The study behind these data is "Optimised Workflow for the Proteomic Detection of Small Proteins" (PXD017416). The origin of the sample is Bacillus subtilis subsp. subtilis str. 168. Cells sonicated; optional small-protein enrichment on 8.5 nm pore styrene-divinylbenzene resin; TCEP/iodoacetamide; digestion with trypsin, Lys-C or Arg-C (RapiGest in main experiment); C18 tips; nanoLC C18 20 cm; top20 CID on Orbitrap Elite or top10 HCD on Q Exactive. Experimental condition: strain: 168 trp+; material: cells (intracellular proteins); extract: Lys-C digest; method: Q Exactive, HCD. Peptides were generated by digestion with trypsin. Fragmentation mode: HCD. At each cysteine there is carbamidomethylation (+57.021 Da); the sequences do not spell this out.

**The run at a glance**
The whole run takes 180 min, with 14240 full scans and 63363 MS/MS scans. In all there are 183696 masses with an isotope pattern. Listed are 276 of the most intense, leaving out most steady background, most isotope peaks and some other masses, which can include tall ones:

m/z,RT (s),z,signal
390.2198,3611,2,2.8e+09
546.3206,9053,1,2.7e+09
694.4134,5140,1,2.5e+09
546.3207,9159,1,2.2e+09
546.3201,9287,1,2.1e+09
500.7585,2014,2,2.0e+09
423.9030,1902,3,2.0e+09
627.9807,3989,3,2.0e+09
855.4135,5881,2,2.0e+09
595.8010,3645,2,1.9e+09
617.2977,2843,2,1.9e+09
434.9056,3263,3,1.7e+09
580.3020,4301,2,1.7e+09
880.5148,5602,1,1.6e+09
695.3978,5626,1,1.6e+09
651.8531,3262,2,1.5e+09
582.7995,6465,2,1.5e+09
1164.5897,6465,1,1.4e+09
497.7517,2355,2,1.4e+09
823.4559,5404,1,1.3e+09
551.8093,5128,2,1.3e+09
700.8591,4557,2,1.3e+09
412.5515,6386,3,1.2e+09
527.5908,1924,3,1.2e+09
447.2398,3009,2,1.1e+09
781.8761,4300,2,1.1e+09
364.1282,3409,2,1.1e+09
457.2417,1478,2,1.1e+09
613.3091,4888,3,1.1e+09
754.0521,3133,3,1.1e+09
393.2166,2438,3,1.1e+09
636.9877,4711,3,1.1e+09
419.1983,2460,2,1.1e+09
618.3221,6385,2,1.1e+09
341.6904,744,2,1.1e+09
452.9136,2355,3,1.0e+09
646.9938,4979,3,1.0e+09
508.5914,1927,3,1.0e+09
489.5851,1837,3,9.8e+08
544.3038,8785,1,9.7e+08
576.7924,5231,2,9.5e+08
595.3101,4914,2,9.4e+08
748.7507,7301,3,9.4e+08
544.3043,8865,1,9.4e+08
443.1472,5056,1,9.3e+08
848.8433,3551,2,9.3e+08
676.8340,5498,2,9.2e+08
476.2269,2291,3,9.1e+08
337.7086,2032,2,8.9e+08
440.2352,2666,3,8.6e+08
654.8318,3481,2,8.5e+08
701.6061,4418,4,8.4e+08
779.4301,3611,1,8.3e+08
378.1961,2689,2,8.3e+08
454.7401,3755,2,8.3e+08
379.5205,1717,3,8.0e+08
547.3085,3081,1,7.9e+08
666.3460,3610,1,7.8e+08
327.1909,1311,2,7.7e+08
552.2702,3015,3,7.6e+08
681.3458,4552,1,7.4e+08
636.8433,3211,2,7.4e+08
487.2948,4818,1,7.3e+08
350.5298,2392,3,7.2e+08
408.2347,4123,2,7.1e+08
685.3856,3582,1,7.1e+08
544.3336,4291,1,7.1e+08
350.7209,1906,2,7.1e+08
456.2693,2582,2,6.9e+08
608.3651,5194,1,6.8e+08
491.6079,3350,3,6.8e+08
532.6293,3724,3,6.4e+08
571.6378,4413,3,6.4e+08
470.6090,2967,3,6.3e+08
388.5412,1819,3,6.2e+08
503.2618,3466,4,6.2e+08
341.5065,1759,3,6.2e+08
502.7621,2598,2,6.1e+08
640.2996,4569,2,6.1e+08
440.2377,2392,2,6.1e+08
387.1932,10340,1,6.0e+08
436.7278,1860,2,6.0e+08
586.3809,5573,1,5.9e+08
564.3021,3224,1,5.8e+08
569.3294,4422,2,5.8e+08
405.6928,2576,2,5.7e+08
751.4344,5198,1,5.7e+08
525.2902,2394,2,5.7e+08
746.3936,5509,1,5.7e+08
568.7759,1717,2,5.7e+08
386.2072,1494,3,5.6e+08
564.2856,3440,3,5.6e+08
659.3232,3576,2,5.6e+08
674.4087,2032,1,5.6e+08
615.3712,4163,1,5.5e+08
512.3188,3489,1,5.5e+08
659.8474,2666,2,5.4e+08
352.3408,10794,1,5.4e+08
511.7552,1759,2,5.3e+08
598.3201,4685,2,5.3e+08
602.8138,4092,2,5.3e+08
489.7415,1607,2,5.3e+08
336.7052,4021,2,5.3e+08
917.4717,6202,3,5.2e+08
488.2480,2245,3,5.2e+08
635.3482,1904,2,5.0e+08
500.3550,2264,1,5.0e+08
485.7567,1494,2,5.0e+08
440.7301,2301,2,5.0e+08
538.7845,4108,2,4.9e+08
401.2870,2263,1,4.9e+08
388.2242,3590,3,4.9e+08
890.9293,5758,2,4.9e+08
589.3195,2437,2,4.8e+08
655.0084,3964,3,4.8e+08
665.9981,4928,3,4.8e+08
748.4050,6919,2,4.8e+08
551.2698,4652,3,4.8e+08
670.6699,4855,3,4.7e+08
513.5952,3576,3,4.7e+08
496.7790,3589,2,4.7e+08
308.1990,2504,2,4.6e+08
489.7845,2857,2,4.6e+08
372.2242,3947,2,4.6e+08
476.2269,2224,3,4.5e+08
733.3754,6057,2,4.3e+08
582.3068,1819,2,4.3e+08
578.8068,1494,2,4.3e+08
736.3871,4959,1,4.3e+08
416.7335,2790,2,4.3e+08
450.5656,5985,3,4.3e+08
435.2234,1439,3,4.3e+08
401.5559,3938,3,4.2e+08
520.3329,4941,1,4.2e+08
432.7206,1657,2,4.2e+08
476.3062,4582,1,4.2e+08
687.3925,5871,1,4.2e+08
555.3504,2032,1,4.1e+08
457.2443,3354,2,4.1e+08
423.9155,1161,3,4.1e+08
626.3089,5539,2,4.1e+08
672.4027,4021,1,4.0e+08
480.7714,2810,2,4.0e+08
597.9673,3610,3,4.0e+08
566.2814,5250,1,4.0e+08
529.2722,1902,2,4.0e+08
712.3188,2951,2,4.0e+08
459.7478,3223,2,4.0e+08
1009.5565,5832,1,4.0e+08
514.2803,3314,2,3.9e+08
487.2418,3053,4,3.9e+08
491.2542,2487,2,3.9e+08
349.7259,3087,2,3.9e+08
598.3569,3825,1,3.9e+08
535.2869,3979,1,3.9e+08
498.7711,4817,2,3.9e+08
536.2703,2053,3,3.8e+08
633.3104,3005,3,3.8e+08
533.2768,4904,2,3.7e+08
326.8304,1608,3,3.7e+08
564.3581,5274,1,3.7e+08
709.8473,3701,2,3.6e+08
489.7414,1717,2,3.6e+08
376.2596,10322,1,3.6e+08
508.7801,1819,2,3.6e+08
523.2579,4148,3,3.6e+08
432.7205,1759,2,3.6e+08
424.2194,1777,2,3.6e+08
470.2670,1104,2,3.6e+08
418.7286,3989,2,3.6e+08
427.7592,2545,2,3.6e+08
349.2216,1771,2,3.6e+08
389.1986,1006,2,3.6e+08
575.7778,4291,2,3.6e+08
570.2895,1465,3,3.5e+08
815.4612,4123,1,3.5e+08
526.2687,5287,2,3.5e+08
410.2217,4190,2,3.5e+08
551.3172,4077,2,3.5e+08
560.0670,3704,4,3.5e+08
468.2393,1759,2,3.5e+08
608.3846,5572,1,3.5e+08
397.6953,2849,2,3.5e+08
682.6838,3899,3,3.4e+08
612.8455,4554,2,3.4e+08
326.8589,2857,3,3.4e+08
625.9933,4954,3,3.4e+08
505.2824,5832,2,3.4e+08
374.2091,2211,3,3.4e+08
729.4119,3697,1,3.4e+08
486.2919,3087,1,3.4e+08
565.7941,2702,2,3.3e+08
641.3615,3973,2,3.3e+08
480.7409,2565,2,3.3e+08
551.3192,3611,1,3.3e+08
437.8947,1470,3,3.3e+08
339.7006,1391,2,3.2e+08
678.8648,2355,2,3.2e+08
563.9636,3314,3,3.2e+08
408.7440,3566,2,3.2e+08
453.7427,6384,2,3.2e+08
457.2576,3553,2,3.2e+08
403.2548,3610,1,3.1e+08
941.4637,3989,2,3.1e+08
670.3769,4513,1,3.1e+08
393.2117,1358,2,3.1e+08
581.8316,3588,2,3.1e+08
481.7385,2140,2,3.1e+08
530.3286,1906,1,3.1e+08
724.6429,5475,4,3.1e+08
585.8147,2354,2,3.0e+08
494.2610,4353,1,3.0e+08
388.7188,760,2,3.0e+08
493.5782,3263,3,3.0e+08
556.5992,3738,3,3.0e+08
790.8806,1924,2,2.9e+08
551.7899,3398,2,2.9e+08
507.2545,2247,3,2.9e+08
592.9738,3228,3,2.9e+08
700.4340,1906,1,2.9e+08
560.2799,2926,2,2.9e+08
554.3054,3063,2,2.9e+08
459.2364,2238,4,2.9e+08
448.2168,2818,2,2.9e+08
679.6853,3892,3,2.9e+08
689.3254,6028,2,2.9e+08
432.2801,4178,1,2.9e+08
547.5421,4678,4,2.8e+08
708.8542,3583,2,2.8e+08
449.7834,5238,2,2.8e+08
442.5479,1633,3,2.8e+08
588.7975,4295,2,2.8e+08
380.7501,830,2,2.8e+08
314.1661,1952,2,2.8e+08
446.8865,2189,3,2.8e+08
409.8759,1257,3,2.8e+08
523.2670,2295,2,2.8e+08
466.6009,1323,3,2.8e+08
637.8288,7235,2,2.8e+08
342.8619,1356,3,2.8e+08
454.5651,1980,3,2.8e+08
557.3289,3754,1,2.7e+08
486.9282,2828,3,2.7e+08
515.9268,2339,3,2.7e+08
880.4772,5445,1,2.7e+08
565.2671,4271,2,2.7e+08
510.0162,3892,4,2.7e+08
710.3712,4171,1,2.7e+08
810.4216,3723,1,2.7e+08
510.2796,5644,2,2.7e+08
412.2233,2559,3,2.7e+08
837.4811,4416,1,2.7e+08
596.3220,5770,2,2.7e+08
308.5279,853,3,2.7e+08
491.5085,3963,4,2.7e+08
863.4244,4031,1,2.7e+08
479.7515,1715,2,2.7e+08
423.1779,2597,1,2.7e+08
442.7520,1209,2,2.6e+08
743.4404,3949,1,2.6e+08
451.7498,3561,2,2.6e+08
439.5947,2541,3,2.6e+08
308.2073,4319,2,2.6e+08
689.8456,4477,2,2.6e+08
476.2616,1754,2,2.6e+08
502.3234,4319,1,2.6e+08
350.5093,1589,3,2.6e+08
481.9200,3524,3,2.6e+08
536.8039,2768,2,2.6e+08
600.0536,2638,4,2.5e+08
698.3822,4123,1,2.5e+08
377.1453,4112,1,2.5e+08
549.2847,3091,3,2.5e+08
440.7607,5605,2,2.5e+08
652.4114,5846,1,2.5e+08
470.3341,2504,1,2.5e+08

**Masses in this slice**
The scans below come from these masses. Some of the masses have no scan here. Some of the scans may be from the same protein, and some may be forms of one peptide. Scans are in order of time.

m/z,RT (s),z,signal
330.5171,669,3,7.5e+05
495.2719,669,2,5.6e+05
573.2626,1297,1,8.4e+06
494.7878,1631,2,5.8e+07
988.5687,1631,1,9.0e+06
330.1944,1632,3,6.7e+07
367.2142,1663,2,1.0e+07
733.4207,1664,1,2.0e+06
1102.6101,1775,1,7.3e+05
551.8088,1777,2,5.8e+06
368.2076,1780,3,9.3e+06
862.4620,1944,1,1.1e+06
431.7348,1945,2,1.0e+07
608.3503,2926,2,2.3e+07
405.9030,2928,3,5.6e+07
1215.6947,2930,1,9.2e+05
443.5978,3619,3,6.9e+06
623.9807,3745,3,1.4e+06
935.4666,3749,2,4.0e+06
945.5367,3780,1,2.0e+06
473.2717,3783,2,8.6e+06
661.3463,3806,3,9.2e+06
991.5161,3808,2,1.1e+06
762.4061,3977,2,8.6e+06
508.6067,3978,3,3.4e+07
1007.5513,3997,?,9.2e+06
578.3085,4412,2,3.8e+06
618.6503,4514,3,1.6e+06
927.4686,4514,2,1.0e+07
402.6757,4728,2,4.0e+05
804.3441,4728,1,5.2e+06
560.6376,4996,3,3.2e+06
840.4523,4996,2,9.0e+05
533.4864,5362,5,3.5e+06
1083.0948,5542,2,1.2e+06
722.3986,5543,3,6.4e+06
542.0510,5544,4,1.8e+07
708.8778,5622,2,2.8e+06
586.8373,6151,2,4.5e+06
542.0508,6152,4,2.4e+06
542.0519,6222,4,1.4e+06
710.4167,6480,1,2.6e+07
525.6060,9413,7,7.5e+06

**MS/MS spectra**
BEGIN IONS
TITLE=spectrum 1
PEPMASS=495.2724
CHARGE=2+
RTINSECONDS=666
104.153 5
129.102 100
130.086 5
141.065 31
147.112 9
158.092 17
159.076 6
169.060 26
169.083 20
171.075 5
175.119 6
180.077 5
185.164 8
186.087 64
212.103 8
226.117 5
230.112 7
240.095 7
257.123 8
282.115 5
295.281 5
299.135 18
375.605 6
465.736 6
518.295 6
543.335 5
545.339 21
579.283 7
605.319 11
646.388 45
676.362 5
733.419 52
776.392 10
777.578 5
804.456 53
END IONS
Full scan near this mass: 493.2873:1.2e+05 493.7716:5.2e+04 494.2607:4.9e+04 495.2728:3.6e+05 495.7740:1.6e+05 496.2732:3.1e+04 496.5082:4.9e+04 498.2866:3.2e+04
Peptide call: ANASTIERK
How sure: very high, 99%
Other possibilities: n/a
Peak labels: y1 (147.112) | y4 (545.339) | y5 (646.388) | y6 (733.419) | y7 (804.456) | b2 (186.087) | b3 (257.123) | y1-H2O (129.102) | y1-NH3 (130.086) | b2-NH3 (169.060) | b3-NH3 (240.095) | a2 (158.092) | int. AS-H2O (141.065) | int. AS (159.076)

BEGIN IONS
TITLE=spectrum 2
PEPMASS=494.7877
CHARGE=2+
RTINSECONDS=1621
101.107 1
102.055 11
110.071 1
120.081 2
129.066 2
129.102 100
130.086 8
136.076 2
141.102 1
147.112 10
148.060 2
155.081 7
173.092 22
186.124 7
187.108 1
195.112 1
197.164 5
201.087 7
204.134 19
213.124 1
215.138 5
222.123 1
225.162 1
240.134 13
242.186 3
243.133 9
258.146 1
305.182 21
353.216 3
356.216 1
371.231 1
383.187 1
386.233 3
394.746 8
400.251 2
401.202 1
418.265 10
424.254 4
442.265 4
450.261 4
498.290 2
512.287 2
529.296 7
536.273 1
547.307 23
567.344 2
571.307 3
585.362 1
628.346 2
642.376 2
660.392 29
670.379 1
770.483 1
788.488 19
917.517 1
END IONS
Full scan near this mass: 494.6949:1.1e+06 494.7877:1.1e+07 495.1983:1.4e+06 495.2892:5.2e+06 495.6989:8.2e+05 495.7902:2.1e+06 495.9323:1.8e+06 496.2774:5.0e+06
Peptide call: AEKIELTGK
How sure: very high, 99%
Other possibilities: n/a
Peak labels: y1 (147.112) | y2 (204.134) | y3 (305.182) | y4 (418.265) | y5 (547.307) | y6 (660.392) | y7 (788.488) | y7++ (394.746) | b2 (201.087) | b4 (442.265) | b5 (571.307) | y1-H2O (129.102) | y1-NH3 (130.086) | y2-H2O (186.124) | y2-NH3 (187.108) | y4-H2O (400.251) | y5-H2O (529.296) | y6-H2O (642.376) | y7-H2O (770.483) | y7-NH3++ (386.233) | y8-H2O++ (450.261) | b4-H2O (424.254) | b4-NH3++ (213.124) | a2 (173.092) | int. LT (215.138) | int. EK-H2O (240.134) | int. KI (242.186) | int. IE (243.133) | int. EK (258.146) | int. EKI-H2O (353.216) | int. IEL (356.216) | int. EKI (371.231) | int. ELTG (401.202) | imm. K (101.107) | imm. E (102.055)

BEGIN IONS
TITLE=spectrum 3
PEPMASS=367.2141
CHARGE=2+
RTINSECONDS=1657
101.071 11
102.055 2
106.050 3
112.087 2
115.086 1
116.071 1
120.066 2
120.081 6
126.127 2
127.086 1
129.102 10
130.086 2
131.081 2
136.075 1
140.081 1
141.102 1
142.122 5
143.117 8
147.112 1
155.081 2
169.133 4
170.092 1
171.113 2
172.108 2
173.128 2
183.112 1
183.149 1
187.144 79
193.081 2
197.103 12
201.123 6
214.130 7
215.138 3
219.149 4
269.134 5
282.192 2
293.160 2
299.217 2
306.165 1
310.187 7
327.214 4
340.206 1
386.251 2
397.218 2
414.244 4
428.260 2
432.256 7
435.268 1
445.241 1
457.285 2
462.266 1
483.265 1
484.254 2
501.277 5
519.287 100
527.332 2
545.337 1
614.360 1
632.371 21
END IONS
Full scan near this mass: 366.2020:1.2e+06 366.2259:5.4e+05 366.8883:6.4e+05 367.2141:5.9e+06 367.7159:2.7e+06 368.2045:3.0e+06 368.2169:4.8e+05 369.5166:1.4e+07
Peptide call: TLGRLSS
How sure: very high, 99%
Other possibilities: n/a
Peak labels: y1 (106.050) | y2 (193.081) | y3 (306.165) | y4 (462.266) | y5 (519.287) | y6 (632.371) | b2 (215.138) | b4 (428.260) | y4-NH3 (445.241) | y5-H2O (501.277) | y6-H2O (614.360) | a2 (187.144) | int. LG-CO (143.117) | int. LG (171.113) | int. LS-CO (173.128) | int. LS-H2O (183.112) | int. LS (201.123) | int. GR (214.130) | int. LGR (327.214) | int. GRLS (414.244) | imm. R-NH3 (112.087)

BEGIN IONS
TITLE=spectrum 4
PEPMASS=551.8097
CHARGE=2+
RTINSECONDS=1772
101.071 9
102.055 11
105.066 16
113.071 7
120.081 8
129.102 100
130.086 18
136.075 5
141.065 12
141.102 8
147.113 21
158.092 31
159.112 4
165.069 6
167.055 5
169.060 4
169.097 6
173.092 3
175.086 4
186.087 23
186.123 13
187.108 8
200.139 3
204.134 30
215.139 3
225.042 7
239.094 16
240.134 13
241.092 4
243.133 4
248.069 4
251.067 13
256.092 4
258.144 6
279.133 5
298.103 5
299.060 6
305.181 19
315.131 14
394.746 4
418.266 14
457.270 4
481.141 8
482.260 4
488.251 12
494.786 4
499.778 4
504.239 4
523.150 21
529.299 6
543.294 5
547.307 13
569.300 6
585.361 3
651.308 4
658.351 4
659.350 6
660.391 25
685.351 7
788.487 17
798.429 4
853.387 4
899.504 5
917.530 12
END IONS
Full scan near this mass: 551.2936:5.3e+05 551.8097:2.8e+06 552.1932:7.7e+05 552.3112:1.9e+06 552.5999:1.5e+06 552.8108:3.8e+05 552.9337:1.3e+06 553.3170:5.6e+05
Against scan 2, this peptide measures about 114.04 Da heavier. Shared peaks include that scan's y1, y2, y3, y4, y5, y6, y7 and y7++. Moved by the same mass: that scan's b2 to 315.131 (b3 here), b5 to 685.351 (b6 here).
Peptide call: NAEKIELTGK
How sure: very high, 99%
Other possibilities: n/a
Peak labels: y1 (147.113) | y2 (204.134) | y3 (305.181) | y4 (418.266) | y5 (547.307) | y6 (660.391) | y7 (788.487) | y7++ (394.746) | y8 (917.530) | y9++ (494.786) | b2 (186.087) | b3 (315.131) | b6 (685.351) | b7 (798.429) | y1-H2O (129.102) | y1-NH3 (130.086) | y2-H2O (186.123) | y2-NH3 (187.108) | y5-H2O (529.299) | b2-NH3 (169.060) | b3-NH3 (298.103) | a2 (158.092) | p-NH3++ (543.294) | int. LT (215.139) | int. EK-H2O (240.134) | int. IE (243.133) | int. EK (258.144) | imm. E (102.055)

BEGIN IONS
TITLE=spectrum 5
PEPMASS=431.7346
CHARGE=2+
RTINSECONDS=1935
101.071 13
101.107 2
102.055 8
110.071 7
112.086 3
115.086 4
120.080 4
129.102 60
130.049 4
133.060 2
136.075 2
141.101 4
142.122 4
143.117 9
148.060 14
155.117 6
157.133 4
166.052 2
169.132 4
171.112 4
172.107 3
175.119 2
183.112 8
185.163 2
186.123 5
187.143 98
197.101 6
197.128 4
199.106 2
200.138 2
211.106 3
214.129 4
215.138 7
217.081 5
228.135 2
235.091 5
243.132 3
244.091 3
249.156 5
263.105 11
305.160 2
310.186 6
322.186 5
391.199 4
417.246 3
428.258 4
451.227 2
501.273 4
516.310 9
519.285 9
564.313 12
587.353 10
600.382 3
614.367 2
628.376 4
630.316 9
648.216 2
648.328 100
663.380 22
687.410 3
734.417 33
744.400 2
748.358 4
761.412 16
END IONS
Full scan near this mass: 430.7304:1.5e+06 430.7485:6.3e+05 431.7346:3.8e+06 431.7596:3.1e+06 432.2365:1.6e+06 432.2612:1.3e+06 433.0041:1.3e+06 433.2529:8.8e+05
Against scan 3, this peptide measures about 129.04 Da heavier. The peaks in common include that scan's b2 and b4. Moved by the same mass: that scan's y1 to 235.091 (y2 here), y5 to 648.328 (y6 here), y6 to 761.412 (y7 here).
Peptide call: TLGRLSSE
How sure: very high, 98%
Other possibilities: n/a
Peak labels: y1 (148.060) | y2 (235.091) | y6 (648.328) | y7 (761.412) | b2 (215.138) | b4 (428.258) | b6 (628.376) | y1-H2O (130.049) | y2-H2O (217.081) | y6-H2O (630.316) | b2-H2O (197.128) | a2 (187.143) | a6 (600.382) | int. LG-CO (143.117) | int. LG (171.112) | int. GR (214.129) | imm. E (102.055) | imm. R-NH3 (112.086)

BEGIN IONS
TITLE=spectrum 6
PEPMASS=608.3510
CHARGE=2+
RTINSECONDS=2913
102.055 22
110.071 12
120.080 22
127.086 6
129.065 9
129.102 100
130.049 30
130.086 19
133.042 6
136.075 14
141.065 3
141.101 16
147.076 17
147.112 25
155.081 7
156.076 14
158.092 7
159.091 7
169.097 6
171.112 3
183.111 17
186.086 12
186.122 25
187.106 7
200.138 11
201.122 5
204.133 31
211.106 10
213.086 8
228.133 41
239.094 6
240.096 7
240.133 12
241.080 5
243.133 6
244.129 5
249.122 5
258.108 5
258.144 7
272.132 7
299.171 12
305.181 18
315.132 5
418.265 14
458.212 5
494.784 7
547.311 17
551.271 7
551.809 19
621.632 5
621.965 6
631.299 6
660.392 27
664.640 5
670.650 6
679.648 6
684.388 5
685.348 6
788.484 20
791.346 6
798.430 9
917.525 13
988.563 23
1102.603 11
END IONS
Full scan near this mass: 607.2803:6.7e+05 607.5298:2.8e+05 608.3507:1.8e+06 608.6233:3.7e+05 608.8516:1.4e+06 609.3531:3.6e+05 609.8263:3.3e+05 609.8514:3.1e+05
Against scan 4, this peptide measures about 113.08 Da heavier. Recurring here: that scan's y2, y3, y4, y5, y6, y7, y8 and y9++. Shifted by that mass: scan 4's b2 to 299.171 (b3 here), b6 to 798.430 (b7 here).
Peptide call: INAEKIELTGK
How sure: very high, 99%
Other possibilities: n/a
Peak labels: y1 (147.112) | y2 (204.133) | y3 (305.181) | y4 (418.265) | y5 (547.311) | y6 (660.392) | y7 (788.484) | y8 (917.525) | y9 (988.563) | y9++ (494.784) | y10 (1102.603) | y10++ (551.809) | b2 (228.133) | b3 (299.171) | b7 (798.430) | y1-H2O (129.102) | y1-NH3 (130.086) | y2-H2O (186.122) | y2-NH3 (187.106) | b2-NH3 (211.106) | a2 (200.138) | int. NA-CO (158.092) | int. NA (186.086) | int. EK-H2O (240.133) | int. IE (243.133) | int. EK (258.144) | imm. E (102.055)

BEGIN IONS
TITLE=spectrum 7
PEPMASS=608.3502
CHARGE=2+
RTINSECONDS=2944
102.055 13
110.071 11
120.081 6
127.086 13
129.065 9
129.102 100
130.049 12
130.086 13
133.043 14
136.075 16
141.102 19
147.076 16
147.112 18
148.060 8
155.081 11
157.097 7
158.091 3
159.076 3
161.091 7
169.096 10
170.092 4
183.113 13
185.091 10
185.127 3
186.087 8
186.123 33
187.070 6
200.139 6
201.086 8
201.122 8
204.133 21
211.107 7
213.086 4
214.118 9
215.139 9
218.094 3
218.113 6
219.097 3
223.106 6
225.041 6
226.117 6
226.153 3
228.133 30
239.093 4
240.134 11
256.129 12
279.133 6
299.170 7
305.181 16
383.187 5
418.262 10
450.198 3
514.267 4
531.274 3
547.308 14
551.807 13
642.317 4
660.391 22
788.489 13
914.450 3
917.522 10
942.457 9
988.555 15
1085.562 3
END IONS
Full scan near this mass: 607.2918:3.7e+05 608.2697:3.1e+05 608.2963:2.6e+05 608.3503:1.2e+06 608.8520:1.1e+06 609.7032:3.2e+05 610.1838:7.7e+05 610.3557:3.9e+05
The same precursor as scan 6. Recurring here: scan 6's y3, y4, y5, y6, y7, y8, y9 and y10++.
Peptide call: INAEKIELTGK
How sure: very high, 99%
Other possibilities: n/a
Peak labels: y1 (147.112) | y2 (204.133) | y3 (305.181) | y4 (418.262) | y5 (547.308) | y6 (660.391) | y7 (788.489) | y8 (917.522) | y9 (988.555) | y10++ (551.807) | b2 (228.133) | b3 (299.170) | y1-H2O (129.102) | y1-NH3 (130.086) | y2-H2O (186.123) | b2-NH3 (211.107) | a2 (200.139) | imm. E (102.055)

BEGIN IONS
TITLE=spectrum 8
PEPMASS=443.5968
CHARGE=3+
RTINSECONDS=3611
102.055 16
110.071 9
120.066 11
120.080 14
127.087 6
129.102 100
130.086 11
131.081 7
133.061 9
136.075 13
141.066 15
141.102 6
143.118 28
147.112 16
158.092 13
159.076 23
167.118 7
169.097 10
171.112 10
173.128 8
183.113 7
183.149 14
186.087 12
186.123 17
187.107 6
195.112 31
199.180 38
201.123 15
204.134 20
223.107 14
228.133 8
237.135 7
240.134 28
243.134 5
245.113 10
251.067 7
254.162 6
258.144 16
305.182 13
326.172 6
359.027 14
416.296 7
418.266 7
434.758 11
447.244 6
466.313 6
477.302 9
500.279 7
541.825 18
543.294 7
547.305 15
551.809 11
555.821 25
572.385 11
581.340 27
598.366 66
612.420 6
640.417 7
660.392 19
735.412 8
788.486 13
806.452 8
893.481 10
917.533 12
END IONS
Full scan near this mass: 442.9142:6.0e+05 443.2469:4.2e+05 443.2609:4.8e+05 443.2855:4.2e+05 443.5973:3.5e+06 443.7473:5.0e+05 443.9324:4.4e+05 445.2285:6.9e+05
Against scan 6, this peptide measures about 113.08 Da heavier. Recurring here: that scan's y2, y3, y4, y5, y6, y7, y8 and y10++.
Peptide call: IINAEKIELTGK
How sure: very high, 99%
Other possibilities: n/a
Peak labels: y1 (147.112) | y2 (204.134) | y3 (305.182) | y4 (418.266) | y5 (547.305) | y6 (660.392) | y7 (788.486) | y8 (917.533) | y10++ (551.809) | y1-H2O (129.102) | y1-NH3 (130.086) | y2-H2O (186.123) | y2-NH3 (187.107) | y4-NH3++ (201.123) | y10-NH3++ (543.294) | a2 (199.180) | imm. E (102.055)

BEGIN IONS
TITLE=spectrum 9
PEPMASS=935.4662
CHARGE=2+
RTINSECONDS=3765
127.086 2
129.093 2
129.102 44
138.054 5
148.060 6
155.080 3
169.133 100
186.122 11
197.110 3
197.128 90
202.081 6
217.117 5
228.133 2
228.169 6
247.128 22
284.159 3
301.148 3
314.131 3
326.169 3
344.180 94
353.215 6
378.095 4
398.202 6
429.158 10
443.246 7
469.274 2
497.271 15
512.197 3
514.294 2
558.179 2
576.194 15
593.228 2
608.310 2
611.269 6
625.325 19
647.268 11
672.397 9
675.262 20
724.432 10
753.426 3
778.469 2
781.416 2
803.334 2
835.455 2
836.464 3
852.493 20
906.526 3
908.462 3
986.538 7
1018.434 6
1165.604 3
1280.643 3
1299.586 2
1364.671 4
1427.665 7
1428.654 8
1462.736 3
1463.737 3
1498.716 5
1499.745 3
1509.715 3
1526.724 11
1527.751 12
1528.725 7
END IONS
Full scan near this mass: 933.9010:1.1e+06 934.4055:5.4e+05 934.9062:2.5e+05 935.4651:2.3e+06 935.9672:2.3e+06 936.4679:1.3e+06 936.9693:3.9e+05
Peptide call: VKPVSNVQPTDDM[Oxidation]VPVE
How sure: very high, 99%
Other possibilities: n/a
Peak labels: y1 (148.060) | y2 (247.128) | y3 (344.180) | y4 (443.246) | y9 (1018.434) | b2 (228.169) | b7 (724.432) | b8 (852.493) | b11 (1165.604) | b12 (1280.643) | b13 (1427.665) | b14 (1526.724) | y3-H2O (326.169) | b8-NH3 (835.455) | b14-CH4SO (1462.736) | b14-NH3 (1509.715) | int. PVS (284.159) | int. VSN (301.148) | int. PTD (314.131) | int. DDM[Oxidation] (378.095) | int. PVSN (398.202) | int. PTDD (429.158) | int. PVSNV (497.271) | int. PTDDM[Oxidation] (576.194) | int. PVSNVQ (625.325) | int. PTDDM[Oxidation]V (675.262) | b14-CH4SO M+1 (1463.737)

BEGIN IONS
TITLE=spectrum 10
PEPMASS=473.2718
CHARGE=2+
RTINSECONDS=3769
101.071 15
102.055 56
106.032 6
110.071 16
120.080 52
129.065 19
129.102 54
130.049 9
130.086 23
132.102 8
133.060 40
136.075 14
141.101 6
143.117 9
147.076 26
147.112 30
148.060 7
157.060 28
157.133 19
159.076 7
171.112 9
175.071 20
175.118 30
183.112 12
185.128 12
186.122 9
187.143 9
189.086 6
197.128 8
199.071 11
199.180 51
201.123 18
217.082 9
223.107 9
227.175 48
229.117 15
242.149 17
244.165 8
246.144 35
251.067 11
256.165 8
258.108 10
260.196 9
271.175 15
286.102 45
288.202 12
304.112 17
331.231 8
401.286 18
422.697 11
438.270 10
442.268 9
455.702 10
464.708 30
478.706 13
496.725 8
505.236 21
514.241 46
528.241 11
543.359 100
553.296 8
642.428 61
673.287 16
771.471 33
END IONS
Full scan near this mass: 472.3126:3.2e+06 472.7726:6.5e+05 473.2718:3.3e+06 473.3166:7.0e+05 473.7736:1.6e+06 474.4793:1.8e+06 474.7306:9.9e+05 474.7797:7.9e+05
Peptide call: SSEVAAILR
How sure: very high, 99%
Other possibilities: n/a
Peak labels: y1 (175.118) | y2 (288.202) | y3 (401.286) | y5 (543.359) | y6 (642.428) | y7 (771.471) | b2 (175.071) | b3 (304.112) | y2-NH3 (271.175) | b2-H2O (157.060) | b3-H2O (286.102) | a2 (147.076) | int. VAA (242.149) | int. AAI (256.165) | imm. E (102.055)

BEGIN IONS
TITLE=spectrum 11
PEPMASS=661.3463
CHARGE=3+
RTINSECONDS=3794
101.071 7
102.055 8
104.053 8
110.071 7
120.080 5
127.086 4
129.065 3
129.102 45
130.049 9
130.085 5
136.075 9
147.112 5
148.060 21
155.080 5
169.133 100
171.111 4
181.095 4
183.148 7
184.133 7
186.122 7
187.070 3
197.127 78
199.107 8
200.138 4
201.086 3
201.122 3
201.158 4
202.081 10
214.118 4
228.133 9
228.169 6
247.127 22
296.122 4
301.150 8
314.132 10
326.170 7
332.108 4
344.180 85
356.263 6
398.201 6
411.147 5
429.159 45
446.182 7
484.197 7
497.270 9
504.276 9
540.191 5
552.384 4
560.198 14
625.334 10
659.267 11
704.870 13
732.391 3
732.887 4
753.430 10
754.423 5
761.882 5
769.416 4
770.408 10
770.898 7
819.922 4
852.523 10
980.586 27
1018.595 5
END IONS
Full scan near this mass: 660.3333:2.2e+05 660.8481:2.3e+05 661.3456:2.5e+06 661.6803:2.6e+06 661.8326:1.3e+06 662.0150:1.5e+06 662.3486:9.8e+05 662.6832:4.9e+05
Relative to scan 9, the neutral mass is about 112.10 Da heavier. Recurring here: that scan's y1, y2 and y3.
Peptide call: KVKPVSNVQPTDDMVPVE
How sure: very high, 99%
Other possibilities: n/a
Peak labels: y1 (148.060) | y2 (247.127) | y3 (344.180) | b2 (228.169) | b3 (356.263) | b5 (552.384) | b8 (852.523) | b9 (980.586) | b13++ (704.870) | b15++ (819.922) | y1-H2O (130.049) | y3-H2O (326.170) | b14-NH3++ (761.882) | int. PTD-H2O (296.122) | int. VSN (301.150) | int. PTD (314.132) | int. TDD (332.108) | int. PVSN (398.201) | int. PTDD (429.159) | int. PVSNV (497.270) | int. PTDDM (560.198) | int. PTDDMV (659.267) | imm. Q (101.071) | imm. E (102.055) | imm. M (104.053)

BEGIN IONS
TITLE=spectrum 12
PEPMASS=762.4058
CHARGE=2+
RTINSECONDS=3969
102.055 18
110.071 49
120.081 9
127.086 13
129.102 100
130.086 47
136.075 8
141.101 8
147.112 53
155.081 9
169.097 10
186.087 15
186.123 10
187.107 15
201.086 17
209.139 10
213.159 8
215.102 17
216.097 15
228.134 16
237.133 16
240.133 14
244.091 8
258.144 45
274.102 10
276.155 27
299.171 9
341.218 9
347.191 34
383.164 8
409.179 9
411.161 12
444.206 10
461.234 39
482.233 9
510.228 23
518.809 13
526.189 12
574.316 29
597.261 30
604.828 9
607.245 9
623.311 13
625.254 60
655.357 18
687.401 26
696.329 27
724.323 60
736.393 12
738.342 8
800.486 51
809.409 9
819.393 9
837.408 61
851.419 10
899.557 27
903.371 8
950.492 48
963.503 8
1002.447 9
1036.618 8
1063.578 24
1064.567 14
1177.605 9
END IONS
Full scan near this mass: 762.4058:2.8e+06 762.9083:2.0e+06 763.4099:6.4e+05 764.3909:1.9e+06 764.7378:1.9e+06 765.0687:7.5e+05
Peptide call: VDTGDHVIIINAEK
How sure: very high, 99%
Other possibilities: n/a
Peak labels: y1 (147.112) | y2 (276.155) | y3 (347.191) | y4 (461.234) | y5 (574.316) | y6 (687.401) | y7 (800.486) | y8 (899.557) | y9 (1036.618) | y9++ (518.809) | y11++ (604.828) | y12++ (655.357) | b2 (215.102) | b6 (625.254) | b7 (724.323) | b8 (837.408) | b9 (950.492) | b10 (1063.578) | y1-H2O (129.102) | y1-NH3 (130.086) | y2-H2O (258.144) | y4-NH3 (444.206) | b6-H2O (607.245) | b8-H2O (819.393) | a2 (187.107) | a6 (597.261) | a7 (696.329) | a8 (809.409) | int. NA (186.087) | int. AE (201.086) | int. HV-CO (209.139) | int. VI (213.159) | int. IN (228.134) | int. HV (237.133) | int. DTG (274.102) | int. INA (299.171) | int. IIN (341.218) | int. GDHV (409.179) | int. TGDH (411.161) | imm. E (102.055) | imm. H (110.071)

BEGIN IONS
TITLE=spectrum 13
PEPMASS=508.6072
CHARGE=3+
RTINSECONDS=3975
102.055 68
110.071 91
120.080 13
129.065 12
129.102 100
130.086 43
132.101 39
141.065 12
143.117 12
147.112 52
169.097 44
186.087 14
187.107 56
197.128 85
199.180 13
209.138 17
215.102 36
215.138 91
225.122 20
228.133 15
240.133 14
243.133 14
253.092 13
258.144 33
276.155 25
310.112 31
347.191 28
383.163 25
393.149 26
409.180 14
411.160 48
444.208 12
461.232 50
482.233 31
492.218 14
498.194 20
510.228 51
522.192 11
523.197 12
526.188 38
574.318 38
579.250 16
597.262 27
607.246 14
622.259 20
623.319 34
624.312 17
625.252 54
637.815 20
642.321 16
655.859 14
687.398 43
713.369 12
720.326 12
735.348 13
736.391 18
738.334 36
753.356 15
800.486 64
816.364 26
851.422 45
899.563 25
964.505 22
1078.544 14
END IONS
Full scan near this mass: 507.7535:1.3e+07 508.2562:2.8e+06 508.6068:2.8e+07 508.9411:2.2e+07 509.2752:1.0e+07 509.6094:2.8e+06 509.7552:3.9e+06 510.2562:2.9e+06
Same neutral mass as scan 12, at another charge and at about the same time. The peaks in common include that scan's y1, y2, y3, y4, y5, y6, y7 and y8.
Peptide call: VDTGDHVIIINAEK
How sure: very high, 99%
Other possibilities: n/a
Peak labels: y1 (147.112) | y2 (276.155) | y3 (347.191) | y4 (461.232) | y5 (574.318) | y6 (687.398) | y7 (800.486) | y8 (899.563) | b2 (215.102) | b6 (625.252) | y1-H2O (129.102) | y1-NH3 (130.086) | y2-H2O (258.144) | y4-NH3 (444.208) | b6-H2O (607.246) | a2 (187.107) | a6 (597.262) | int. GDH (310.112) | int. GDHV (409.180) | int. TGDH (411.160) | imm. E (102.055) | imm. H (110.071)

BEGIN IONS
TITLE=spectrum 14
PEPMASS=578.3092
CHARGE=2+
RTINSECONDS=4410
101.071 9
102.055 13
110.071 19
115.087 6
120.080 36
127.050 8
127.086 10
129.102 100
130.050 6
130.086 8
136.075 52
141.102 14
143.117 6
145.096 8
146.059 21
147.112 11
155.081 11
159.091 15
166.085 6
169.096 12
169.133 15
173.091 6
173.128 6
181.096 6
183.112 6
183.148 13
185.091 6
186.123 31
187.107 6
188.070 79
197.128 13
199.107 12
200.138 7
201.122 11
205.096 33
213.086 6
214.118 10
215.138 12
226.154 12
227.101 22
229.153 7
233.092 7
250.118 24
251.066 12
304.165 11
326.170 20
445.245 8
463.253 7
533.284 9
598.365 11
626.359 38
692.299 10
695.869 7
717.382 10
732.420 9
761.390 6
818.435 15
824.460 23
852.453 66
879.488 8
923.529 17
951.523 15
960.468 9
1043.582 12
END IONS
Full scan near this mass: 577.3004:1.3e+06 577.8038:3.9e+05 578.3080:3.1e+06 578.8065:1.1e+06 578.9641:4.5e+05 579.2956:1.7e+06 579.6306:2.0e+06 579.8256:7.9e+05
Peptide call: IERVQPEVW
How sure: low, 45%
Other possibilities: n/a
Peak labels: y1 (205.096) | y2 (304.165) | b5 (626.359) | b7 (852.453) | b8 (951.523) | a2 (215.138) | a5 (598.365) | a7 (824.460) | a8 (923.529) | imm. Q (101.071) | imm. E (102.055) | imm. W (159.091)

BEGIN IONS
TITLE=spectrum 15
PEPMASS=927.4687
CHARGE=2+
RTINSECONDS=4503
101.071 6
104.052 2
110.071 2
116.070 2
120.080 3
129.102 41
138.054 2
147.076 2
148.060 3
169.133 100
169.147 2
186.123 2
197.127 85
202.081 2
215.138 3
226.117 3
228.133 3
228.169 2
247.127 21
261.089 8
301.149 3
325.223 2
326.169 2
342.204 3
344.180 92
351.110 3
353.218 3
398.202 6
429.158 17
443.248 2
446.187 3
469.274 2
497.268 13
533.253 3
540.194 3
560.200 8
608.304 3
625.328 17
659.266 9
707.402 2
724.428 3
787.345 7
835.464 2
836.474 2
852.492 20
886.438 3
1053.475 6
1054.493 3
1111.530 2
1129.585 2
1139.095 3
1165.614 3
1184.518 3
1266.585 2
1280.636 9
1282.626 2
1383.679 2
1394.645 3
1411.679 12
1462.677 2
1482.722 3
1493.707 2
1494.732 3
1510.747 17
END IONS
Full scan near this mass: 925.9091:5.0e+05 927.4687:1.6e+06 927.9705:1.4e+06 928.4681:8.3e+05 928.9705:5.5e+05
Compared with scan 9, this peptide measures about 15.99 Da lighter. Shared peaks include that scan's b7, b8, b11, b12, y1, y2, y3 and y4. Shifted by that mass: scan 9's b13 to 1411.679, b14 to 1510.747.
Peptide call: VKPVSNVQPTDDMVPVE
How sure: very high, 99%
Other possibilities: n/a
Peak labels: y1 (148.060) | y2 (247.127) | y3 (344.180) | y4 (443.248) | b2 (228.169) | b3 (325.223) | b7 (724.428) | b8 (852.492) | b11 (1165.614) | b12 (1280.636) | b13 (1411.679) | b14 (1510.747) | y3-H2O (326.169) | b7-NH3 (707.402) | b8-NH3 (835.464) | b13-NH3 (1394.645) | b14-NH3 (1493.707) | a13 (1383.679) | int. VSN (301.149) | int. PVSN (398.202) | int. PTDD (429.158) | int. PVSNV (497.268) | int. PTDDM (560.200) | int. PVSNVQ (625.328) | int. PTDDMV (659.266) | imm. Q (101.071) | imm. M (104.052) | b8-NH3 M+1 (836.474)

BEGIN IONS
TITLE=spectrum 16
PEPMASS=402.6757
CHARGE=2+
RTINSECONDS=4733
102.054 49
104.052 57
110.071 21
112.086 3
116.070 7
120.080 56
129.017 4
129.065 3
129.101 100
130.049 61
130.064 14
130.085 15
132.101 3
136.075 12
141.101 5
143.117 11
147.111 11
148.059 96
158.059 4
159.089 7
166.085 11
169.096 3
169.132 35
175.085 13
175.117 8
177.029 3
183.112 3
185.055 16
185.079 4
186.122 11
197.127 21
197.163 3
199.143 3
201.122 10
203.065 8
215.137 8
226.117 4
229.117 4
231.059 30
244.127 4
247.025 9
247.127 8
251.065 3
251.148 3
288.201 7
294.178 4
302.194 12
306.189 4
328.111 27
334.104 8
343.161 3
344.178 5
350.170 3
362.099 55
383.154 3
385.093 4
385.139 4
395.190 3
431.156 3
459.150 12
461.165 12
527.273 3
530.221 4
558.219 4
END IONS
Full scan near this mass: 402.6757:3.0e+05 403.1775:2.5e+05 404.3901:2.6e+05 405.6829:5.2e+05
Relative to scan 15, this peptide measures about 1049.59 Da lighter. Recurring here: that scan's y1, y2 and y3. Moved by the same mass: scan 15's b13 to 362.099 (b3 here), b14 to 461.165 (b4 here).
Peptide call: DDMVPVE
How sure: high, 95%
Other possibilities: n/a
Peak labels: y1 (148.059) | y2 (247.127) | y3 (344.178) | b2 (231.059) | b3 (362.099) | b4 (461.165) | b5 (558.219) | y1-H2O (130.049) | y2-H2O (229.117) | a2 (203.065) | a3 (334.104) | a5 (530.221) | imm. E (102.054) | imm. M (104.052)

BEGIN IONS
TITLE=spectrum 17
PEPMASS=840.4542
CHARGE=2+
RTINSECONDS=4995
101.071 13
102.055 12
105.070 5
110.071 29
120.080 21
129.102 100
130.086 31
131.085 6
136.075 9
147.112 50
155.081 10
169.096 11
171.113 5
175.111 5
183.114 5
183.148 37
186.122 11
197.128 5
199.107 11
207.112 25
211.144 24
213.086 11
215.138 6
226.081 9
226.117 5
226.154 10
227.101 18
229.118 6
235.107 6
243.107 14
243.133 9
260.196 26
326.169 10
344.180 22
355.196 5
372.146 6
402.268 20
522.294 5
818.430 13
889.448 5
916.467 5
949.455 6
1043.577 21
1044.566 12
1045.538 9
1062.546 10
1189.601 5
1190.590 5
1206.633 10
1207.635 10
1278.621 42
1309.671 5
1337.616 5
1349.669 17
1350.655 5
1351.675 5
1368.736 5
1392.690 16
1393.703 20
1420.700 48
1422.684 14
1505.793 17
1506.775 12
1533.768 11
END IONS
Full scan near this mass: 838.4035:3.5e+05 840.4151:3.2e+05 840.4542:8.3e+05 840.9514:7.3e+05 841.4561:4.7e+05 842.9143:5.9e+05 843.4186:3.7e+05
Peptide call: SFQETTRVLTDAAIK
How sure: very high, 99%
Other possibilities: n/a
Peak labels: y1 (147.112) | y2 (260.196) | y4 (402.268) | b2 (235.107) | b8 (949.455) | b9 (1062.546) | b11 (1278.621) | b12 (1349.669) | b13 (1420.700) | b14 (1533.768) | y1-H2O (129.102) | y1-NH3 (130.086) | b9-NH3 (1045.538) | a2 (207.112) | a14 (1505.793) | imm. Q (101.071) | imm. E (102.055) | imm. F (120.080)

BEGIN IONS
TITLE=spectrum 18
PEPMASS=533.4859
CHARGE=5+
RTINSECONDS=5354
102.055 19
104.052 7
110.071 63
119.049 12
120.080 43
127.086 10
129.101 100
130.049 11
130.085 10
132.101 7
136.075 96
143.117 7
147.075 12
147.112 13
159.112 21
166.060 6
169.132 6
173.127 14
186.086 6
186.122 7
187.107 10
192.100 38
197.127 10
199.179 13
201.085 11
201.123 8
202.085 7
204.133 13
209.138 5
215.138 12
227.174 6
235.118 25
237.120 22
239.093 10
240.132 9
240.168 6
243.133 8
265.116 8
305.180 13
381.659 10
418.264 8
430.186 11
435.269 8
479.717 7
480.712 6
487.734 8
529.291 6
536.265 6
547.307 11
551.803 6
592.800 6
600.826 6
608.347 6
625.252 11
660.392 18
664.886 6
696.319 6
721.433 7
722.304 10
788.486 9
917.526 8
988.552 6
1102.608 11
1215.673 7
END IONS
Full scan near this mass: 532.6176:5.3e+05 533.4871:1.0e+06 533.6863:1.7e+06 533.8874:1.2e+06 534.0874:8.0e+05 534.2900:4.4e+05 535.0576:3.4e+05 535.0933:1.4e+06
Against scan 8, the neutral mass is about 1334.62 Da heavier. Shared peaks include scan 8's y2, y3, y4, y5, y6, y7, y8 and y10++.
Peptide call: YTPHVDTGDHVIIINAEKIELTGK
How sure: very high, 99%
Other possibilities: n/a
Peak labels: y1 (147.112) | y2 (204.133) | y3 (305.180) | y4 (418.264) | y5 (547.307) | y6 (660.392) | y7 (788.486) | y8 (917.526) | y9 (988.552) | y10 (1102.608) | y10++ (551.803) | y11 (1215.673) | y11++ (608.347) | y12++ (664.886) | y13++ (721.433) | b2 (265.116) | y1-H2O (129.101) | y1-NH3 (130.085) | y2-H2O (186.122) | y2-NH3 (187.107) | y4-NH3++ (201.123) | y5-H2O (529.291) | a2 (237.120) | int. NA (186.086) | int. LT-H2O (197.127) | int. II-CO (199.179) | int. AE (201.085) | int. LT (215.138) | int. II (227.174) | int. PH (235.118) | int. IE (243.133) | imm. E (102.055) | imm. H (110.071) | imm. Y (136.075)

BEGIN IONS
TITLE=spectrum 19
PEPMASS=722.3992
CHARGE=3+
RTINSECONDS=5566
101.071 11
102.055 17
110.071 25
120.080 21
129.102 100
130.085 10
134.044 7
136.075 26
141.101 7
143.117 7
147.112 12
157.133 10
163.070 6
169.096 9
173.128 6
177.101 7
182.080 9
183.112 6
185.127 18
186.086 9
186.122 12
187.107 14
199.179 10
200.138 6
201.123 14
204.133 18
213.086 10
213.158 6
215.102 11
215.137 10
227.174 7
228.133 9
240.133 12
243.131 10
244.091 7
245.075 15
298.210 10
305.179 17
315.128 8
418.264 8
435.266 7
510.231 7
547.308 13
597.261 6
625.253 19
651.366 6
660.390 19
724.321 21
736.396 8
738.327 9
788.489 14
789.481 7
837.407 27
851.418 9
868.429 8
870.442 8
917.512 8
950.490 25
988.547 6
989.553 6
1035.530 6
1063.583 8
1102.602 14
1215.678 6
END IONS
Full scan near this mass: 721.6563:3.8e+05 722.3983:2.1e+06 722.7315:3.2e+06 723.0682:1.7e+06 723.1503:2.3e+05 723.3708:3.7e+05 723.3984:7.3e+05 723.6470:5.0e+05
Against scan 18, this peptide measures about 498.22 Da lighter. Shared peaks include scan 18's y3, y4, y5, y6, y7, y8, y10 and y11.
Peptide call: VDTGDHVIIINAEKIELTGK
How sure: very high, 99%
Other possibilities: n/a
Peak labels: y1 (147.112) | y2 (204.133) | y3 (305.179) | y4 (418.264) | y5 (547.308) | y6 (660.390) | y7 (788.489) | y8 (917.512) | y10 (1102.602) | y11 (1215.678) | b2 (215.102) | b6 (625.253) | b7 (724.321) | b8 (837.407) | b9 (950.490) | b10 (1063.583) | y1-H2O (129.102) | y1-NH3 (130.085) | y2-H2O (186.122) | y4-NH3++ (201.123) | a2 (187.107) | a6 (597.261) | int. NAE (315.128) | imm. E (102.055) | imm. H (110.071)

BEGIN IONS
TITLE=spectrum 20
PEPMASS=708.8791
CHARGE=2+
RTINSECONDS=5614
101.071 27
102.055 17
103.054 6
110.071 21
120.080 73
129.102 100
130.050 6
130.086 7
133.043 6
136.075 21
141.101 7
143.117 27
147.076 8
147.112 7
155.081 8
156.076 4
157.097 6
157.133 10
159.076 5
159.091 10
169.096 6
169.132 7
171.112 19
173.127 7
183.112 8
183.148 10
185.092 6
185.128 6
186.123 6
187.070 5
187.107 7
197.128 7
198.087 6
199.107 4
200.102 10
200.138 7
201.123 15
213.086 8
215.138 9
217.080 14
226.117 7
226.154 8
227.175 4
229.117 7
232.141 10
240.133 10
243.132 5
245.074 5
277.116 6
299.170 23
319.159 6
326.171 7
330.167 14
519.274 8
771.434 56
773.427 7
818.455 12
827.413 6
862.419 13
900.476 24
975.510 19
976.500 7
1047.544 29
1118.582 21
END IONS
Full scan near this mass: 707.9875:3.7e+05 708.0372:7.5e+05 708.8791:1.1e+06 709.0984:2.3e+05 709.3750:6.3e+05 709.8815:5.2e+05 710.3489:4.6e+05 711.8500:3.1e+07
Peptide call: GIQAFEPTLVEGR
How sure: very high, 99%
Other possibilities: n/a
Peak labels: y2 (232.141) | y7 (771.434) | y8 (900.476) | y9 (1047.544) | y10 (1118.582) | b2 (171.112) | b3 (299.170) | a2 (143.117) | imm. Q (101.071) | imm. E (102.055) | imm. F (120.080)

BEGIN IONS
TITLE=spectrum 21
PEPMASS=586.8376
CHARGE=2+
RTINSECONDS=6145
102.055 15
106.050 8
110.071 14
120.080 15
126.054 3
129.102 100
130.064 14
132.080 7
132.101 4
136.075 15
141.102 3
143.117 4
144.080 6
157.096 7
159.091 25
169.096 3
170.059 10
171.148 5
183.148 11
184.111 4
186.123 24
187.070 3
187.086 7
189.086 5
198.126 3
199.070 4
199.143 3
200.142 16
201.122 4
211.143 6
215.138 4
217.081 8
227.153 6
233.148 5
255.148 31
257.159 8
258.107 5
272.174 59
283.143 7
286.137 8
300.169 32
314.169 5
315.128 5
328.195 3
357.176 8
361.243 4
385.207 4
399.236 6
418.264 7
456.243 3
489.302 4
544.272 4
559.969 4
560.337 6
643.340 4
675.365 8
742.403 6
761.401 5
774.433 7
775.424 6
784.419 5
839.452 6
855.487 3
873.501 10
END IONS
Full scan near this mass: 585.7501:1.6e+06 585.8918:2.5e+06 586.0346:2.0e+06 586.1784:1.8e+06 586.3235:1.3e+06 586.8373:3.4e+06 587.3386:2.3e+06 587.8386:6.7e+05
Peptide call: WLVVDAAGKTL
How sure: very high, 99%
Other possibilities: n/a
Peak labels: y1 (132.101) | y2 (233.148) | y3 (361.243) | y4 (418.264) | y5 (489.302) | y6 (560.337) | y7 (675.365) | y8 (774.433) | y9 (873.501) | b2 (300.169) | b3 (399.236) | y2-H2O (215.138) | y9-H2O (855.487) | a2 (272.174) | int. AGK (257.159) | int. DAA (258.107) | int. VDA (286.137) | int. VVD (314.169) | int. DAAG (315.128) | int. AAGK (328.195) | int. VDAA (357.176) | int. VVDA (385.207) | imm. W (159.091)

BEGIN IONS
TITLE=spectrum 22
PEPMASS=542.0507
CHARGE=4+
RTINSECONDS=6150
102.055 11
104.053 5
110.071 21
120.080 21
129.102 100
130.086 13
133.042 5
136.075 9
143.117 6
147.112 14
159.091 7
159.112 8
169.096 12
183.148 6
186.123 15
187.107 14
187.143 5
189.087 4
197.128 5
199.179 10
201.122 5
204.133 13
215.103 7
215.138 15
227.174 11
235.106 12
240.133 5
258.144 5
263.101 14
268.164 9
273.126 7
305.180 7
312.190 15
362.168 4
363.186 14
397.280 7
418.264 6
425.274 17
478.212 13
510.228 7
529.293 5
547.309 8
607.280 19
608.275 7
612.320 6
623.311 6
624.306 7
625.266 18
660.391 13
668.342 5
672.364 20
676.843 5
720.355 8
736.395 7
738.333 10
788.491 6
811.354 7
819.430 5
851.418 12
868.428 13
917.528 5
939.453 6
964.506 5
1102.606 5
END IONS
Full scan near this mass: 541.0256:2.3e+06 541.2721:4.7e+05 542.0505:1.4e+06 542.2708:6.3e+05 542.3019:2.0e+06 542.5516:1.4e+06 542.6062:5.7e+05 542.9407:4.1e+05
The same neutral mass as scan 19, in a different charge state, but 10 min later. Recurring here: that scan's y2, y3, y4, y5, y6, y7, y8 and y10.
Peptide call: VDTGDHVIIINAEKIELTGK
How sure: very high, 99%
Other possibilities: n/a
Peak labels: y1 (147.112) | y2 (204.133) | y3 (305.180) | y4 (418.264) | y5 (547.309) | y6 (660.391) | y7 (788.491) | y8 (917.528) | y10 (1102.606) | b2 (215.103) | y1-H2O (129.102) | y1-NH3 (130.086) | y2-H2O (186.123) | y4-NH3++ (201.122) | y5-H2O (529.293) | a2 (187.107) | imm. E (102.055) | imm. H (110.071)

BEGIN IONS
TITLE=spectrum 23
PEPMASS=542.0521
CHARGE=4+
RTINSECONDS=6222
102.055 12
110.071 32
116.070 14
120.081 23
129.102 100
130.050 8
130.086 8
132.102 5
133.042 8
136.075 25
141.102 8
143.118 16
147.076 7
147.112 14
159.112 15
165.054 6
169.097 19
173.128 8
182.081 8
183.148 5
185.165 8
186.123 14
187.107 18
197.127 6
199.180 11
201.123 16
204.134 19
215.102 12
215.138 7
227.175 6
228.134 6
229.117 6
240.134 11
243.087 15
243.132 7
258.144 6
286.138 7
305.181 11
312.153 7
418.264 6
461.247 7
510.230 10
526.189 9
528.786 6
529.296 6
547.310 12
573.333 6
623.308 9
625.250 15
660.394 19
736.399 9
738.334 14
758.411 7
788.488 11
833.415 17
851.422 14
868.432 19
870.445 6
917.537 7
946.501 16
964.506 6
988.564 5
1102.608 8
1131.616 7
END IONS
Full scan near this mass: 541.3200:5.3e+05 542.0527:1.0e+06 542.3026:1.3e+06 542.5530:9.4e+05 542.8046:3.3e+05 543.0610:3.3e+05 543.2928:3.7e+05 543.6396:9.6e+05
The same neutral mass as scan 19, in a different charge state, but 11 min later. Shared peaks include that scan's y1, y2, y3, y4, y5, y6, y7 and y10.
Peptide call: VDTGDHVIIINAEKIELTGK
How sure: very high, 99%
Other possibilities: n/a
Peak labels: y1 (147.112) | y2 (204.134) | y3 (305.181) | y4 (418.264) | y5 (547.310) | y6 (660.394) | y7 (788.488) | y8 (917.537) | y9 (988.564) | y10 (1102.608) | b2 (215.102) | b6 (625.250) | y1-H2O (129.102) | y1-NH3 (130.086) | y2-H2O (186.123) | y4-NH3++ (201.123) | y5-H2O (529.296) | a2 (187.107) | imm. E (102.055) | imm. H (110.071)

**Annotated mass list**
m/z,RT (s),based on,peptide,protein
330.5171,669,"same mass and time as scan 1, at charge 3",ANASTIERK,rplM
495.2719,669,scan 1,ANASTIERK,rplM
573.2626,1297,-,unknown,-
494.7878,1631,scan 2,AEKIELTGK,rplM
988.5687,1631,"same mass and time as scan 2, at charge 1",AEKIELTGK,rplM
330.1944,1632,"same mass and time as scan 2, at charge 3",AEKIELTGK,rplM
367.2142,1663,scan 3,TLGRLSS,rplM
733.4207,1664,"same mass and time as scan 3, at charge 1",TLGRLSS,rplM
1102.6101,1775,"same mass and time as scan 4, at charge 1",NAEKIELTGK,rplM
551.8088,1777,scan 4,NAEKIELTGK,rplM
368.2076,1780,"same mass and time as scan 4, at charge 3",NAEKIELTGK,rplM
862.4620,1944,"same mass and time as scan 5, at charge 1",TLGRLSSE,rplM
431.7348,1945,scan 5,TLGRLSSE,rplM
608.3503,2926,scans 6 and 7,INAEKIELTGK,rplM
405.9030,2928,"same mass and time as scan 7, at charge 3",INAEKIELTGK,rplM
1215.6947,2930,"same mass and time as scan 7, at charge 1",INAEKIELTGK,rplM
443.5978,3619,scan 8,IINAEKIELTGK,rplM
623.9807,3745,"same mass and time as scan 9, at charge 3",VKPVSNVQPTDDM[Oxidation]VPVE,rpoC
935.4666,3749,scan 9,VKPVSNVQPTDDM[Oxidation]VPVE,rpoC
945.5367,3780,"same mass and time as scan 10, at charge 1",SSEVAAILR,rplM
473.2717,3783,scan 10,SSEVAAILR,rplM
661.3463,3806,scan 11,KVKPVSNVQPTDDMVPVE,rpoC
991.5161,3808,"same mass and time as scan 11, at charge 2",KVKPVSNVQPTDDMVPVE,rpoC
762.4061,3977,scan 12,VDTGDHVIIINAEK,rplM
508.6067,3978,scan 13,VDTGDHVIIINAEK,rplM
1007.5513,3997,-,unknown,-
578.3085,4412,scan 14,IERVQPEVW (only a guess),"rpoC, if the peptide is right"
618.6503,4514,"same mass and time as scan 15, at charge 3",VKPVSNVQPTDDMVPVE,rpoC
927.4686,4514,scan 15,VKPVSNVQPTDDMVPVE,rpoC
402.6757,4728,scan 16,DDMVPVE,rpoC
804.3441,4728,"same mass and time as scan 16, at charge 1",DDMVPVE,rpoC
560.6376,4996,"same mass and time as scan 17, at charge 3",SFQETTRVLTDAAIK,rpoC
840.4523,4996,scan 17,SFQETTRVLTDAAIK,rpoC
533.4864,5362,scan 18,YTPHVDTGDHVIIINAEKIELTGK,rplM
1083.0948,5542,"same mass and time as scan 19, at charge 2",VDTGDHVIIINAEKIELTGK,rplM
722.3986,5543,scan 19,VDTGDHVIIINAEKIELTGK,rplM
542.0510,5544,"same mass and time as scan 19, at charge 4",VDTGDHVIIINAEKIELTGK,rplM
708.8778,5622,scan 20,GIQAFEPTLVEGR,rpoC
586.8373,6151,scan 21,WLVVDAAGKTL,rplM
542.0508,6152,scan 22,VDTGDHVIIINAEKIELTGK,rplM
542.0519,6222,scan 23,VDTGDHVIIINAEKIELTGK,rplM
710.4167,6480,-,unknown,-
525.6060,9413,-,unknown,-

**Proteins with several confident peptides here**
- Scans 1, 2, 3, 4, 5, 6, 7, 8, 10, 12, 13, 18, 19, 21, 22 and 23: 12 peptides of Large ribosomal subunit protein uL13 (rplM, P70974). These scans cover residues 7-38 and 45-68 of its 145 residues.
- Scans 9, 11, 15, 16, 17 and 20: 5 peptides of DNA-directed RNA polymerase subunit beta' (rpoC, P37871). These scans cover residues 422-434, 1138-1152 and 1182-1199 of its 1199 residues. Scan 14 may belong here too.